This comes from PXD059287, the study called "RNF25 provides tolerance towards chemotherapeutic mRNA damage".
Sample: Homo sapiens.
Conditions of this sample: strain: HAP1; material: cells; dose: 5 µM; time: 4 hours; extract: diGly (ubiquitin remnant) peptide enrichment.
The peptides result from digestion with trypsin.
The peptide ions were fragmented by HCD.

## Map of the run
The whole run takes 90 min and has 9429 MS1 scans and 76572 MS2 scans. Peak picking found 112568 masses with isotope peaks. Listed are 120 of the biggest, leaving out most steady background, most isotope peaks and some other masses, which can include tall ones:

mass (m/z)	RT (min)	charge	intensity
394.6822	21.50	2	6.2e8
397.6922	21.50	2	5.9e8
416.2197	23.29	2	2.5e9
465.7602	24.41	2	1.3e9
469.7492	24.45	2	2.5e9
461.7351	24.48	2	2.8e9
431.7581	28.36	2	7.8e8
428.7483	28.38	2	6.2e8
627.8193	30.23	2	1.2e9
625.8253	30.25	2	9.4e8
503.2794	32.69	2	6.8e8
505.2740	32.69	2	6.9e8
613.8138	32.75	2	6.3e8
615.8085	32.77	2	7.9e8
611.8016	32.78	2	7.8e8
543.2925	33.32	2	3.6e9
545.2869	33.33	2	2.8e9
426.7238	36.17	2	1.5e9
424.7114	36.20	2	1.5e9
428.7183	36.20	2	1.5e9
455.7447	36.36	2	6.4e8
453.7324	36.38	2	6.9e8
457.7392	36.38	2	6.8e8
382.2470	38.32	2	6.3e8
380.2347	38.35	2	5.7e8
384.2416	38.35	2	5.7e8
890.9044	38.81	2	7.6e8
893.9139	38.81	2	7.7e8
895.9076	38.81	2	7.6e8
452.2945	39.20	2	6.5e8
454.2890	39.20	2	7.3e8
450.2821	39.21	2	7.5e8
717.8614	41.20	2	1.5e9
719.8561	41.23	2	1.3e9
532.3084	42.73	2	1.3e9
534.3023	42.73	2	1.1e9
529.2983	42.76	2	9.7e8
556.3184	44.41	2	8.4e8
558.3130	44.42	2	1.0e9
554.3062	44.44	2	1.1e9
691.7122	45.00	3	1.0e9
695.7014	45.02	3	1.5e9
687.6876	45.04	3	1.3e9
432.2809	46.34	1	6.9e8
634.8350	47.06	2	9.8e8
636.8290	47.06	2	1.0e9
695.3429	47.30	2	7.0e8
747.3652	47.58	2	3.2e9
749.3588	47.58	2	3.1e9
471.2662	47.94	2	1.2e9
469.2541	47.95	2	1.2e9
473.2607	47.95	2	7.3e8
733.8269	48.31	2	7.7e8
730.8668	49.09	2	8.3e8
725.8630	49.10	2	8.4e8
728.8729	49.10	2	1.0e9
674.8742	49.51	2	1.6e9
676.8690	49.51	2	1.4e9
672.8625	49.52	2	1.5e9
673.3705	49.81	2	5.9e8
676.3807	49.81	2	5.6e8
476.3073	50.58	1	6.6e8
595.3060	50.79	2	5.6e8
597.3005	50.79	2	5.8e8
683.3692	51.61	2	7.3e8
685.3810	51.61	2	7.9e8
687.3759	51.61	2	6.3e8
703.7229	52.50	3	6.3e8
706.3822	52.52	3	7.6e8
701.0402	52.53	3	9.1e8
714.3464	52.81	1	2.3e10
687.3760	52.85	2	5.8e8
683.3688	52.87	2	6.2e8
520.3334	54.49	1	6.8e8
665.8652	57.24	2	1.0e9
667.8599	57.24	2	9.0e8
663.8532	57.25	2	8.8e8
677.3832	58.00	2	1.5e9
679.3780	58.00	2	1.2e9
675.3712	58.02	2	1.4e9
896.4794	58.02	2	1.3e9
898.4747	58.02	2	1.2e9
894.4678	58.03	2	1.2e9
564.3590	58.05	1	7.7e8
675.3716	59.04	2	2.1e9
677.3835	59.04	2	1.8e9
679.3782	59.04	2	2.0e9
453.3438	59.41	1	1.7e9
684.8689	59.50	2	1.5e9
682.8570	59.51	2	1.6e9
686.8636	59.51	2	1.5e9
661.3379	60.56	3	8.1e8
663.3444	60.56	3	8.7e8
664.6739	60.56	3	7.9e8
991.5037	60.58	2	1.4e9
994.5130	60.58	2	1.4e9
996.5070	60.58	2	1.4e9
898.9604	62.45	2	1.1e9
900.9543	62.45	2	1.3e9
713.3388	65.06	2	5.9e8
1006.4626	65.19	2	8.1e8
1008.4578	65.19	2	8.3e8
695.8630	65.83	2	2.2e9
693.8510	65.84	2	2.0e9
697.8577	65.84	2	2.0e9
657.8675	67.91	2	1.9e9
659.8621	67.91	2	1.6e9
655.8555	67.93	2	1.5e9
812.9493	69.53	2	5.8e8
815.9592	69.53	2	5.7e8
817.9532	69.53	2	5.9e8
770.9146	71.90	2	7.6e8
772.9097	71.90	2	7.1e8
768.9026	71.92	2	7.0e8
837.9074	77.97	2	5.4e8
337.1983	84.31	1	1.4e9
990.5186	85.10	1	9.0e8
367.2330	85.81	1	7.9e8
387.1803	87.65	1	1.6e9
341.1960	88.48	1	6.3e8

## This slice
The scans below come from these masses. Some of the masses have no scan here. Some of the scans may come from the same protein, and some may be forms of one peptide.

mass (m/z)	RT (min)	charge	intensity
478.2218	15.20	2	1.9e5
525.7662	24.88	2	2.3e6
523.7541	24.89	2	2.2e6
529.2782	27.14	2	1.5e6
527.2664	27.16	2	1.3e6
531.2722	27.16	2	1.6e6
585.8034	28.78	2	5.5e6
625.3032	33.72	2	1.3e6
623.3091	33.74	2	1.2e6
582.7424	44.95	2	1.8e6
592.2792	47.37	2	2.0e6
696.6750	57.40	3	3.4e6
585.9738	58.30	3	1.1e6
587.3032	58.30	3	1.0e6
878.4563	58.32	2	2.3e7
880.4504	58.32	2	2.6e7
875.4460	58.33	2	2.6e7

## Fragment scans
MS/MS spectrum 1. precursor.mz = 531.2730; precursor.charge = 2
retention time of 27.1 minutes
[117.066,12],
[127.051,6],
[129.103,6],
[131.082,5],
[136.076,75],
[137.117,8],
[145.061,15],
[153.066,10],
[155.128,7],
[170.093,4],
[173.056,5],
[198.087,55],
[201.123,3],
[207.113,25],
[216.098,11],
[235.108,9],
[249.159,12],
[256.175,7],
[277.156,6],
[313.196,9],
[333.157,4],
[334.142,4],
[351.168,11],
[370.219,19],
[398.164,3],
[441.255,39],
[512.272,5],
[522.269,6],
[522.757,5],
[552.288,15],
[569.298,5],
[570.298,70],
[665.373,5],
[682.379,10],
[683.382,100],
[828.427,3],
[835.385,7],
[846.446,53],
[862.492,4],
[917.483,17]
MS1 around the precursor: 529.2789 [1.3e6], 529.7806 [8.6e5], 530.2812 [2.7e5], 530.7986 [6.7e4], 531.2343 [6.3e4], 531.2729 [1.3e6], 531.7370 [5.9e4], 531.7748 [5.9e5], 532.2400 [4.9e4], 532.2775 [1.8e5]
Marked peaks: 155.128 y1 +K(+8) | 256.175 y2 +T | 313.196 y3 +G | 370.219 y4 +G | 441.255 y5 +A | 570.298 y6 +E | 683.382 y7 +L | 846.446 y8 +Y | 917.483 y9 +A | 145.061 b2 +GS | 216.098 b3 +A | 137.117 y1-H2O | 552.288 y6-H2O | 665.373 y7-H2O | 828.427 y8-H2O | 127.051 b2-H2O | 198.087 b3-H2O | 117.066 a2 | 522.269 p-H2O++ | 522.757 p-NH3++ | 207.113 internal-AY-CO | 235.108 internal-AY | 249.159 internal-YL-CO | 277.156 internal-YL | 136.076 imm. Y
Rank 1: GSAYLEAGGTK(+8) (99%)
From: Exosome complex component MTR3 (EXOSC6, Q5RKV6)

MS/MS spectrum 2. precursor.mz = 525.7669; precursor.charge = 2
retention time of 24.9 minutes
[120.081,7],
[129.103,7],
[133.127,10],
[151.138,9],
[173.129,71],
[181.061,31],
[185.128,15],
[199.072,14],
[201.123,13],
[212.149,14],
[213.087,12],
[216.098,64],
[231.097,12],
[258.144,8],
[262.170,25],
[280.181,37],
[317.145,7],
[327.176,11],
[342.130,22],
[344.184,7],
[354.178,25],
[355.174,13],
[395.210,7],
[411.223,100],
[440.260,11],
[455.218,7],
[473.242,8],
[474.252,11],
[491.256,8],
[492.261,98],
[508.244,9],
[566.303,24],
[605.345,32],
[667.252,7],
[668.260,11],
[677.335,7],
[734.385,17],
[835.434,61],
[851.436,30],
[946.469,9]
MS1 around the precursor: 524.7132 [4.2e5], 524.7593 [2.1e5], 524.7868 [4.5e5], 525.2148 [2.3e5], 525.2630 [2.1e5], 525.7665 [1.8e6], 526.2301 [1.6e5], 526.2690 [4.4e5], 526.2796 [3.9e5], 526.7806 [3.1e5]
Marked peaks: 151.138 y1 +K(+4) | 280.181 y2 +E | 395.210 y3 +D | 492.261 y4 +P | 605.345 y5 +L | 734.385 y6 +E | 835.434 y7 +T | 216.098 b2 +SQ | 317.145 b3 +T | 133.127 y1-H2O | 262.170 y2-H2O | 474.252 y4-H2O | 946.469 y8-NH3 | 473.242 y8-H2O++ | 199.072 b2-NH3 | 213.087 internal-PD | 231.097 internal-TE | 342.130 internal-PDE | 344.184 internal-TEL
Rank 1: SQTELPDEK(+4) (99%)
From: Ribonucleases P/MRP protein subunit POP1 (POP1, Q99575)

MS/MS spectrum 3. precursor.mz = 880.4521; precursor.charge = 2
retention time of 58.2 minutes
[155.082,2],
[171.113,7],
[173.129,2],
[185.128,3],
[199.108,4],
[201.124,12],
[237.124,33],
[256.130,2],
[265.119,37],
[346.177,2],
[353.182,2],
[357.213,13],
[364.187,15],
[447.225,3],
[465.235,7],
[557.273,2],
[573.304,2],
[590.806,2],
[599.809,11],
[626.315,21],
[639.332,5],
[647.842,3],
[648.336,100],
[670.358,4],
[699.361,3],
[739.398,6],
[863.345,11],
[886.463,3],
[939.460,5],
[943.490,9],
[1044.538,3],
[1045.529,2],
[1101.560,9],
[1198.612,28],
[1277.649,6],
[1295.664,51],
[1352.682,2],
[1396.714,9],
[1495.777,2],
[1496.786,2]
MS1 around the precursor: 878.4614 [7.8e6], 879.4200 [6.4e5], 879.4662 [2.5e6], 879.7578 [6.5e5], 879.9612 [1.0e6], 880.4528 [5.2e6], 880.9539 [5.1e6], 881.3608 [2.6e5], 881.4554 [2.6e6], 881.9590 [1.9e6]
Marked peaks: 185.128 y1 +R(+10) | 357.213 y3 +TA | 626.315 y6 +PGD | 739.398 y7 +L | 886.463 y8 +F | 943.490 y9 +G | 1044.538 y10 +T | 1101.560 y11 +G | 1198.612 y12 +P | 599.809 y12++ | 1295.664 y13 +P | 648.336 y13++ | 1396.714 y14 +T | 1495.777 y15 +V | 265.119 b2 +TY | 364.187 b3 +V | 465.235 b4 +T | 590.806 y12-H2O++ | 1277.649 y13-H2O | 639.332 y13-H2O++ | 346.177 b3-H2O | 447.225 b4-H2O | 237.124 a2 | 155.082 internal-PG | 171.113 internal-TP-CO | 173.129 internal-VT-CO | 199.108 internal-TP | 201.124 internal-VT | 256.130 internal-PGT | 353.182 internal-TPPG | 557.273 internal-PPGTGF | 573.304 internal-PGTGFL | 1496.786 y15 isotope
Rank 1: TYVTPPGTGFLPGDTAR(+10) (99%)
From: tRNA N6-adenosine threonylcarbamoyltransferase (OSGEP, Q9NPF4)

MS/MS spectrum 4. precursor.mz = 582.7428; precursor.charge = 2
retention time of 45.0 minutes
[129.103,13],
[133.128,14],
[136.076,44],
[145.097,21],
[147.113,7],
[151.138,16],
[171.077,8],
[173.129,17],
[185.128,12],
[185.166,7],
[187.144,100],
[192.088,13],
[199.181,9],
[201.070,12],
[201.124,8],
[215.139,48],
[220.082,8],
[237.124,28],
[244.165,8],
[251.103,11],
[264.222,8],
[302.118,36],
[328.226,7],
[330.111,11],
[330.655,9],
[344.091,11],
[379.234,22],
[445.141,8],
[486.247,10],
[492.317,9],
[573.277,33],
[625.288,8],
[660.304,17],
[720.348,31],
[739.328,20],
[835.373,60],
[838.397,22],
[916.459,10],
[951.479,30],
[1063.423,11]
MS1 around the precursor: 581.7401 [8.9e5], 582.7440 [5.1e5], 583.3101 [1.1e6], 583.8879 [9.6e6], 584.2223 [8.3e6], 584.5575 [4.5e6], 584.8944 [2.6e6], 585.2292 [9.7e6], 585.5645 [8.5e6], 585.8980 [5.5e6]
Marked peaks: 486.247 y4 | 573.277 y5 +S | 720.348 y6 +F | 835.373 y7 +D | 1063.423 y8 +C[+125.0477] | 330.111 b2 +TC[+125.0477] | 445.141 b3 +D | 302.118 a2
Rank 1: TC[+125.0477]DFSSMSR[+6.0201] (85%) / anything else (15%)
From: Zinc finger protein 407 (ZNF407, Q9C0G0)

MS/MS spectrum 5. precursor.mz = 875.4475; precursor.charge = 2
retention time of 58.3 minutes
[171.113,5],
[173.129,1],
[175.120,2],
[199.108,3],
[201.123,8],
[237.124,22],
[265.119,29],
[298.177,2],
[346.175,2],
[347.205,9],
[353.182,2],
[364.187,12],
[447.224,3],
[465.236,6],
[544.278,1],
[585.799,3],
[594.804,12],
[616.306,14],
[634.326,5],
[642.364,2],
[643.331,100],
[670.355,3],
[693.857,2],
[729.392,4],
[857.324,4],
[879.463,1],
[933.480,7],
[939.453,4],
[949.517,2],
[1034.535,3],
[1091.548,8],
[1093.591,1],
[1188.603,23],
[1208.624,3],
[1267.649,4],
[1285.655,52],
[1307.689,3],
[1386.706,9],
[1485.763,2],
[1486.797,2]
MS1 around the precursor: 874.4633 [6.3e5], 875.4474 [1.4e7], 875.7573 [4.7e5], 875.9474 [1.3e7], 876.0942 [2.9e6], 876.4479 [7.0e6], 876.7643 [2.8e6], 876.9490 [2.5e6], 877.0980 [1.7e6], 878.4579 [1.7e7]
Compared with scan 3, this peptide measures about 10.01 Da lighter. Recurring here: scan 3's b2, b3 and b4. Shifted by that mass: scan 3's y1 to 175.120, y3 to 347.205, y6 to 616.306, y7 to 729.392, y9 to 933.480.
Marked peaks: 175.120 y1 +R | 347.205 y3 +TA | 616.306 y6 +PGD | 729.392 y7 +L | 933.480 y9 +GF | 1034.535 y10 +T | 1091.548 y11 +G | 1188.603 y12 +P | 594.804 y12++ | 1285.655 y13 +P | 643.331 y13++ | 1386.706 y14 +T | 693.857 y14++ | 1485.763 y15 +V | 265.119 b2 +TY | 364.187 b3 +V | 465.236 b4 +T | 585.799 y12-H2O++ | 1267.649 y13-H2O | 634.326 y13-H2O++ | 346.175 b3-H2O | 447.224 b4-H2O | 544.278 b5-H2O | 237.124 a2 | 171.113 internal-TP-CO | 173.129 internal-VT-CO | 199.108 internal-TP | 201.123 internal-VT | 298.177 internal-VTP | 353.182 internal-TPPG
Rank 1: TYVTPPGTGFLPGDTAR (99%)
From: tRNA N6-adenosine threonylcarbamoyltransferase (OSGEP, Q9NPF4)

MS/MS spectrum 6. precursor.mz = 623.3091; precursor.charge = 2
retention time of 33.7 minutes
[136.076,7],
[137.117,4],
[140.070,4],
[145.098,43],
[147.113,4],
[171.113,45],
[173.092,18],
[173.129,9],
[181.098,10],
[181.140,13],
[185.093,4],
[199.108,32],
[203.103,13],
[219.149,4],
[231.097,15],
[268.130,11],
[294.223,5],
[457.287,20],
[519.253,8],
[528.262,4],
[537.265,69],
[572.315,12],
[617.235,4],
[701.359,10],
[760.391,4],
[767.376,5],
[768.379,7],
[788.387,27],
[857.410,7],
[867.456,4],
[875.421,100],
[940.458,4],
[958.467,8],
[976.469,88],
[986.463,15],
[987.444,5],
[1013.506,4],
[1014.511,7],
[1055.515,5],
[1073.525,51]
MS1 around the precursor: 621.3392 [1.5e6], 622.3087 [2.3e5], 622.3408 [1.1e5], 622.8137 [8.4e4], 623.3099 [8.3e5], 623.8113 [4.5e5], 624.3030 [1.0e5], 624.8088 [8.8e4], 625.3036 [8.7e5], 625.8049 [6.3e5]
Marked peaks: 181.140 y1 +R(+6) | 294.223 y2 +L | 457.287 y3 +Y | 572.315 y4 +D | 701.359 y5 +E | 788.387 y6 +S | 875.421 y7 +S | 976.469 y8 +T | 1073.525 y9 +P | 537.265 y9++ | 173.092 b2 +TA | 857.410 y7-H2O | 958.467 y8-H2O | 1055.515 y9-H2O | 528.262 y9-H2O++ | 145.098 a2 | 171.113 internal-PT-CO | 181.098 internal-PT-H2O | 199.108 internal-PT | 136.076 imm. Y
Rank 1: TAPTSSEDYLR(+6) (99%)
From: Breast cancer type 2 susceptibility protein (BRCA2, P51587)

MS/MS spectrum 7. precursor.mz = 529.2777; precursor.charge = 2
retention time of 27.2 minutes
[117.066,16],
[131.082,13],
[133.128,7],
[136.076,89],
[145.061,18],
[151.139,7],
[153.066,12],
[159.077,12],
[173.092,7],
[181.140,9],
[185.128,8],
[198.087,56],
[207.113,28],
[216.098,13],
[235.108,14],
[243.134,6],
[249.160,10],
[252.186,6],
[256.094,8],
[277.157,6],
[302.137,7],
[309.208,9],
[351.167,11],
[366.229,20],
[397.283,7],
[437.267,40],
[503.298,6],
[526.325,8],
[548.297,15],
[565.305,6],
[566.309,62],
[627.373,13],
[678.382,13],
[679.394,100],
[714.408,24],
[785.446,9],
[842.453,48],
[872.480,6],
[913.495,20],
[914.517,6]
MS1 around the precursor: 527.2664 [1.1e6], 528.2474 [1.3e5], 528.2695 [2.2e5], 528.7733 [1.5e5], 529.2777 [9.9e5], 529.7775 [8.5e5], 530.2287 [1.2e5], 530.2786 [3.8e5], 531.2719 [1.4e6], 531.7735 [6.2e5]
Compared with scan 1, this peptide measures about 3.99 Da lighter. Shared peaks include that scan's b2 and b3. Shifted by that mass: scan 1's y1 to 151.139, y2 to 252.186, y3 to 309.208, y4 to 366.229, y5 to 437.267.
Marked peaks: 151.139 y1 +K(+4) | 252.186 y2 +T | 309.208 y3 +G | 366.229 y4 +G | 437.267 y5 +A | 566.309 y6 +E | 679.394 y7 +L | 842.453 y8 +Y | 913.495 y9 +A | 145.061 b2 +GS | 216.098 b3 +A | 133.128 y1-H2O | 548.297 y6-H2O | 198.087 b3-H2O | 117.066 a2 | 131.082 internal-SA-CO | 159.077 internal-SA | 207.113 internal-AY-CO | 235.108 internal-AY | 243.134 internal-LE | 249.160 internal-YL-CO | 277.157 internal-YL | 136.076 imm. Y
Rank 1: GSAYLEAGGTK(+4) (99%)
From: Exosome complex component MTR3 (EXOSC6, Q5RKV6)

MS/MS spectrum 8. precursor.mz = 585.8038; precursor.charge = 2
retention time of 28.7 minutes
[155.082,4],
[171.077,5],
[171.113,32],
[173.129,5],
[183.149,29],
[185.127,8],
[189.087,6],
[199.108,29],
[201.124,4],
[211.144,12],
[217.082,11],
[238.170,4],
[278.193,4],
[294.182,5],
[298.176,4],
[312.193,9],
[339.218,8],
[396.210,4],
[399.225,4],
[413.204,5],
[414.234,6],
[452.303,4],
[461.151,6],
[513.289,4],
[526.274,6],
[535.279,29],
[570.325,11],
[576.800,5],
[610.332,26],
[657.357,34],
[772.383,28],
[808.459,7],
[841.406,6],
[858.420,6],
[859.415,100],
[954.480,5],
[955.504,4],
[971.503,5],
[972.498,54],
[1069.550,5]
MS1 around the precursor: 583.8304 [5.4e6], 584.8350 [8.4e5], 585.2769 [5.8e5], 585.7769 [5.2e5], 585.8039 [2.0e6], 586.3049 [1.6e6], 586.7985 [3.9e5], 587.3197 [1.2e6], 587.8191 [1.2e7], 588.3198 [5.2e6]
Marked peaks: 185.127 y1 +R(+10) | 414.234 y3 +TQ | 570.325 y5 +GV | 657.357 y6 +S | 772.383 y7 +D | 859.415 y8 +S | 972.498 y9 +L | 1069.550 y10 +P | 535.279 y10++ | 199.108 b2 +TP | 312.193 b3 +L | 399.225 b4 +S | 858.420 b9 | 841.406 y8-H2O | 954.480 y9-H2O | 526.274 y10-H2O++ | 294.182 b3-H2O | 171.113 a2 | 576.800 p-H2O++ | 173.129 internal-LS-CO | 183.149 internal-PL-CO | 201.124 internal-LS | 211.144 internal-PL | 298.176 internal-PLS | 413.204 internal-PLSD
Rank 1: TPLSDSGVTQR(+10) (99%)
From: tRNA N6-adenosine threonylcarbamoyltransferase (OSGEP, Q9NPF4)

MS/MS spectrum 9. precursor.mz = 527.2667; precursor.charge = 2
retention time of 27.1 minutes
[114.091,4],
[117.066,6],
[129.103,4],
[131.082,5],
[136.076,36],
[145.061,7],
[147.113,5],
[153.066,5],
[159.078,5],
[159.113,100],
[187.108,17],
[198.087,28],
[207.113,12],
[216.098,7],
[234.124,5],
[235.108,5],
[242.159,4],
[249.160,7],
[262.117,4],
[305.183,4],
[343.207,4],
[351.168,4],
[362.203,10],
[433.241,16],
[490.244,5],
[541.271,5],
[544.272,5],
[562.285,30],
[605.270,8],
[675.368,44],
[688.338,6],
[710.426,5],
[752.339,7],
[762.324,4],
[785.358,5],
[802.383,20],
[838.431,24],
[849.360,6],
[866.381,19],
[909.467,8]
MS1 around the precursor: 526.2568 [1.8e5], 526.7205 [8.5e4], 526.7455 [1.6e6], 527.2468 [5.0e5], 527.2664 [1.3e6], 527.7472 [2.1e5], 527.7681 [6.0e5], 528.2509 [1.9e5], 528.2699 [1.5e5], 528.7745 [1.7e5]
Compared with scan 7, the neutral mass is about 4.02 Da lighter. Recurring here: that scan's b2 and b3. Moved by the same mass: that scan's y1 to 147.113, y3 to 305.183, y4 to 362.203, y5 to 433.241, y6 to 562.285.
Marked peaks: 147.113 y1 +K | 305.183 y3 +GT | 362.203 y4 +G | 433.241 y5 +A | 562.285 y6 +E | 675.368 y7 +L | 838.431 y8 +Y | 909.467 y9 +A | 145.061 b2 +GS | 216.098 b3 +A | 129.103 y1-H2O | 544.272 y6-H2O | 490.244 y10-NH3++ | 198.087 b3-H2O | 117.066 a2 | 131.082 internal-SA-CO | 159.078 internal-SA | 207.113 internal-AY-CO | 235.108 internal-AY | 136.076 imm. Y
Rank 1: GSAYLEAGGTK (99%)
From: Exosome complex component MTR3 (EXOSC6, Q5RKV6)

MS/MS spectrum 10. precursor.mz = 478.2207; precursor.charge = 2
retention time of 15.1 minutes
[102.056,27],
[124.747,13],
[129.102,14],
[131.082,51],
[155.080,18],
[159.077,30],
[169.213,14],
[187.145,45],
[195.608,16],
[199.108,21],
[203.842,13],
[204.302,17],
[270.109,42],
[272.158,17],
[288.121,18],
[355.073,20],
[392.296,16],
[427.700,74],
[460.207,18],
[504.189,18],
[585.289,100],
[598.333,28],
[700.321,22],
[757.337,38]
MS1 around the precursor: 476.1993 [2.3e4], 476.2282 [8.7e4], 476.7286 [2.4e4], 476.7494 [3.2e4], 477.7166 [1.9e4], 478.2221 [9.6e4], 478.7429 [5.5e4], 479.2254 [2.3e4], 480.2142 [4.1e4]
Marked peaks: 272.158 y2 +SR(+10) | 585.289 y5 +PSE | 700.321 y6 +D | 757.337 y7 +G | 427.700 y8++ +P | 199.108 b2 +TP | 270.109 internal-PGD | 102.056 imm. E
Rank 1: TPGDPSESR(+10) (99%)
From: Ribonucleases P/MRP protein subunit POP1 (POP1, Q99575)

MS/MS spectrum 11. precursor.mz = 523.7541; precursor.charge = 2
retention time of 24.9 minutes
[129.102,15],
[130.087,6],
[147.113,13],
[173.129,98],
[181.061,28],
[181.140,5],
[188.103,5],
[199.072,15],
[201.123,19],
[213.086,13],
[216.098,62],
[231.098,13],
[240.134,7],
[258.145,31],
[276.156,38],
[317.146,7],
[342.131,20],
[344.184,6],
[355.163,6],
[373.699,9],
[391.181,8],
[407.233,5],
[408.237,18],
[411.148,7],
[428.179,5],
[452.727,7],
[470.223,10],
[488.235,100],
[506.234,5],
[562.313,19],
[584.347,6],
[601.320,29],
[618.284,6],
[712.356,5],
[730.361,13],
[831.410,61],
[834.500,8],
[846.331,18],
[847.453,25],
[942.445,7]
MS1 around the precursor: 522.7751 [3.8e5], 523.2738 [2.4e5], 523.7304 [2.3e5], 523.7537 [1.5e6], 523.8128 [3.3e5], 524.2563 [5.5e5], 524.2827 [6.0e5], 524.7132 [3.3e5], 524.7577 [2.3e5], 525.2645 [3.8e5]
Relative to scan 2, the neutral mass is about 4.03 Da lighter. Shared peaks include that scan's b2 and b3. Shifted by that mass: that scan's y1 to 147.113, y2 to 276.156, y3 to 391.181, y4 to 488.235, y5 to 601.320.
Marked peaks: 147.113 y1 +K | 276.156 y2 +E | 391.181 y3 +D | 488.235 y4 +P | 601.320 y5 +L | 730.361 y6 +E | 831.410 y7 +T | 216.098 b2 +SQ | 317.146 b3 +T | 129.102 y1-H2O | 130.087 y1-NH3 | 258.145 y2-H2O | 470.223 y4-H2O | 712.356 y6-H2O | 942.445 y8-NH3 | 199.072 b2-NH3 | 428.179 b4-H2O | 188.103 a2 | 213.086 internal-PD | 231.098 internal-TE | 342.131 internal-PDE | 344.184 internal-TEL
Rank 1: SQTELPDEK (99%)
From: Ribonucleases P/MRP protein subunit POP1 (POP1, Q99575)

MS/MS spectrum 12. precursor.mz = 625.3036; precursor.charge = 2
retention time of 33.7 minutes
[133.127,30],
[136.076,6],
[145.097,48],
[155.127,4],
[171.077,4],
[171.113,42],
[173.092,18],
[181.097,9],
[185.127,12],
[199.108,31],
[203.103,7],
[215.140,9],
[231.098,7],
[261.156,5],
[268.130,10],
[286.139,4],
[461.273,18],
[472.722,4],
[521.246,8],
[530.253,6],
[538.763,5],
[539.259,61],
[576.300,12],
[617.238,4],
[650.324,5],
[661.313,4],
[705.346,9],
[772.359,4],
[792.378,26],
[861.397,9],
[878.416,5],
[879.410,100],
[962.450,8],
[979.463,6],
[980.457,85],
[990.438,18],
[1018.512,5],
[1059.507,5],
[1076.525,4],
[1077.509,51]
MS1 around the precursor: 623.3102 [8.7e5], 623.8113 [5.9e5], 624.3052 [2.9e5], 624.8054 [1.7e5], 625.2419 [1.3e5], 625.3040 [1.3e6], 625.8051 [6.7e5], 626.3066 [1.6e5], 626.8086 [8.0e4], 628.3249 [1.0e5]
Compared with scan 6, this peptide measures about 3.99 Da heavier. The peaks in common include that scan's b2. Shifted by that mass: scan 6's y1 to 185.127, y3 to 461.273, y4 to 576.300, y5 to 705.346, y6 to 792.378.
Marked peaks: 185.127 y1 +R(+10) | 461.273 y3 +YL | 576.300 y4 +D | 705.346 y5 +E | 792.378 y6 +S | 879.410 y7 +S | 980.457 y8 +T | 1077.509 y9 +P | 539.259 y9++ | 173.092 b2 +TA | 861.397 y7-H2O | 962.450 y8-H2O | 1059.507 y9-H2O | 530.253 y9-H2O++ | 145.097 a2 | 171.113 internal-PT-CO | 181.097 internal-PT-H2O | 199.108 internal-PT | 268.130 internal-PTS-H2O | 286.139 internal-PTS | 617.238 internal-PTSSED | 136.076 imm. Y
Rank 1: TAPTSSEDYLR(+10) (99%)
From: Breast cancer type 2 susceptibility protein (BRCA2, P51587)

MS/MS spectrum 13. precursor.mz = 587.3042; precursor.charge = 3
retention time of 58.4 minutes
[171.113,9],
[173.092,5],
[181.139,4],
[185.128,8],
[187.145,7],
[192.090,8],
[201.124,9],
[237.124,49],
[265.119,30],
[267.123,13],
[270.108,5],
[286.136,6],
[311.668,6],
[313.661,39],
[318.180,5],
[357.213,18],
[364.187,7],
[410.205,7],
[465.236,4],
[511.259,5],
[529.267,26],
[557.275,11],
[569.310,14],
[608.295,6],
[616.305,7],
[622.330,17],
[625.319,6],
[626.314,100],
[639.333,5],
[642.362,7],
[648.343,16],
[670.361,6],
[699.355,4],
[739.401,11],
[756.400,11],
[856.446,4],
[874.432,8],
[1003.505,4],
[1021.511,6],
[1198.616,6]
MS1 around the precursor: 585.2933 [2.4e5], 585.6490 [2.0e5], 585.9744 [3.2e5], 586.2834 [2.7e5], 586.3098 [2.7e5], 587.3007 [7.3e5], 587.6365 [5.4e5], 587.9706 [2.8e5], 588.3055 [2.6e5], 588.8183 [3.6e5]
Same neutral mass as scan 3, in a different charge state and at about the same time. Recurring here: scan 3's b3, b4, y1, y3, y6, y7, y12 and y13++.
Marked peaks: 185.128 y1 +R(+10) | 357.213 y3 +TA | 529.267 y5 +GD | 626.314 y6 +P | 313.661 y6++ | 739.401 y7 +L | 1198.616 y12 | 648.343 y13++ +P | 265.119 b2 +TY | 364.187 b3 +V | 465.236 b4 +T | 874.432 b9 | 1021.511 b10 +F | 511.259 y5-H2O | 639.333 y13-H2O++ | 1003.505 b10-H2O | 237.124 a2 | 173.092 internal-TA | 201.124 internal-VT | 270.108 internal-PGD | 318.180 internal-GFL | 410.205 internal-PPGTG | 557.275 internal-PPGTGF
Rank 1: TYVTPPGTGFLPGDTAR(+10) (99%)
From: tRNA N6-adenosine threonylcarbamoyltransferase (OSGEP, Q9NPF4)

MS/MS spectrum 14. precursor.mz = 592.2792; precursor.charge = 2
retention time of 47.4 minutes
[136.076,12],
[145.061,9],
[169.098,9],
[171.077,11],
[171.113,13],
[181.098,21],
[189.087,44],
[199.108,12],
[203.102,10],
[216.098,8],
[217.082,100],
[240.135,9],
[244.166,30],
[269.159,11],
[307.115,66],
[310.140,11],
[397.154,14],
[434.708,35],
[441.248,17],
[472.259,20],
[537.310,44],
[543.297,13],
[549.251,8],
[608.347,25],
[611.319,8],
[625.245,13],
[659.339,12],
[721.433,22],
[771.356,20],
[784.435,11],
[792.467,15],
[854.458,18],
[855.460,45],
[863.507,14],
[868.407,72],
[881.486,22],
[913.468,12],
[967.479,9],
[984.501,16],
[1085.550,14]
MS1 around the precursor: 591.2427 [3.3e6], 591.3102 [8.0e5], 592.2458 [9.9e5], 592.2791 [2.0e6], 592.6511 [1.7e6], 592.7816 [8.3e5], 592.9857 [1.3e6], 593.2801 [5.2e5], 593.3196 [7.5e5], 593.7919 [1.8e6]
Marked peaks: 244.166 y2 +PK | 472.259 y4 +PM | 543.297 y5 +A | 771.356 y6 +C[+125.0477] | 868.407 y7 +P | 434.708 y7++ | 967.479 y8 +V | 217.082 b2 +SE | 189.087 a2 | 397.154 internal-PC[+125.0477]A | 625.245 internal-PC[+125.0477]APM
Rank 1: SEVPC[+125.0477]APMPK (90%)
From: Ribonucleases P/MRP protein subunit POP1 (POP1, Q99575)

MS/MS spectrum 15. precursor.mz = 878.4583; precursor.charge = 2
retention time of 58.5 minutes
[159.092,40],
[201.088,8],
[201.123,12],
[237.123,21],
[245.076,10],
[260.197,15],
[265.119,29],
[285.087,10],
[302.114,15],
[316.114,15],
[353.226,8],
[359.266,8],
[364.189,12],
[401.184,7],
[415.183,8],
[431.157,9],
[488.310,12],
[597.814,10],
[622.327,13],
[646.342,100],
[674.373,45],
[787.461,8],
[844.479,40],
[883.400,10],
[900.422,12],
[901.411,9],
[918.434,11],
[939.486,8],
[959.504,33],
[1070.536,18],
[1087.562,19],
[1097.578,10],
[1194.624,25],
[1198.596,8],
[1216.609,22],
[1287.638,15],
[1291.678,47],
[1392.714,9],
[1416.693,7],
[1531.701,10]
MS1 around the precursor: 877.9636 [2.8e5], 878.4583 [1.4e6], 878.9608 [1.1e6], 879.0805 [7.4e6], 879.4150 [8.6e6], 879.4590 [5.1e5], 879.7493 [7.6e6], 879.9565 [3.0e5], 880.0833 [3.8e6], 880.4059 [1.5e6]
Relative to scan 5, the neutral mass is about 6.02 Da heavier. Recurring here: that scan's b2 and b3. Shifted by that mass, divided by the ion's charge: scan 5's y3 to 353.226, y6 to 622.327, y11 to 1097.578, y12 to 1194.624, y12++ to 597.814.
Marked peaks: 353.226 y3 +TAR(+6) | 622.327 y6 +PGD | 1097.578 y11 | 1194.624 y12 +P | 597.814 y12++ | 1291.678 y13 +P | 646.342 y13++ | 1392.714 y14 +T | 265.119 b2 +TY | 364.189 b3 +V | 237.123 a2 | 201.123 internal-VT
Rank 1: TYVTPPGTGFLPGDTAR(+6) (99%)
From: tRNA N6-adenosine threonylcarbamoyltransferase (OSGEP, Q9NPF4)

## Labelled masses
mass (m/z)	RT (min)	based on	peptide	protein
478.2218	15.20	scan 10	TPGDPSESR(+10)	POP1
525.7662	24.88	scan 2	SQTELPDEK(+4)	POP1
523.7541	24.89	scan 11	SQTELPDEK	POP1
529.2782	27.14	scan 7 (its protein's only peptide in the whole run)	GSAYLEAGGTK(+4)	EXOSC6 (rests on one peptide)
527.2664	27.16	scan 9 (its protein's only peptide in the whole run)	GSAYLEAGGTK	EXOSC6 (rests on one peptide)
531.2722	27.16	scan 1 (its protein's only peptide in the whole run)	GSAYLEAGGTK(+8)	EXOSC6 (rests on one peptide)
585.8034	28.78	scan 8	TPLSDSGVTQR(+10)	OSGEP
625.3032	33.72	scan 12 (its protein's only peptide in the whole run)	TAPTSSEDYLR(+10)	BRCA2 (rests on one peptide)
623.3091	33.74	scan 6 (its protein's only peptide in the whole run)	TAPTSSEDYLR(+6)	BRCA2 (rests on one peptide)
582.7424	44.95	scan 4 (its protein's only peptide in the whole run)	TC[+125.0477]DFSSMSR[+6.0201]	ZNF407 (rests on one peptide)
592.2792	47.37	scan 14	SEVPC[+125.0477]APMPK	POP1
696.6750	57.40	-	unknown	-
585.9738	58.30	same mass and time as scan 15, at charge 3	TYVTPPGTGFLPGDTAR(+6)	OSGEP
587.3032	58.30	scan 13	TYVTPPGTGFLPGDTAR(+10)	OSGEP
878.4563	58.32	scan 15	TYVTPPGTGFLPGDTAR(+6)	OSGEP
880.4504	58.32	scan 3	TYVTPPGTGFLPGDTAR(+10)	OSGEP
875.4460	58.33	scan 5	TYVTPPGTGFLPGDTAR	OSGEP

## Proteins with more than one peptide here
- Scans 2, 10, 11 and 14: 3 peptides of Ribonucleases P/MRP protein subunit POP1 (POP1, Q99575). These scans cover residues 317-325, 371-379 and 741-750 of its 1024 residues.
- Scans 3, 5, 8, 13 and 15: 2 peptides of tRNA N6-adenosine threonylcarbamoyltransferase (OSGEP, Q9NPF4). These scans cover residues 31-47 and 313-323 of its 335 residues.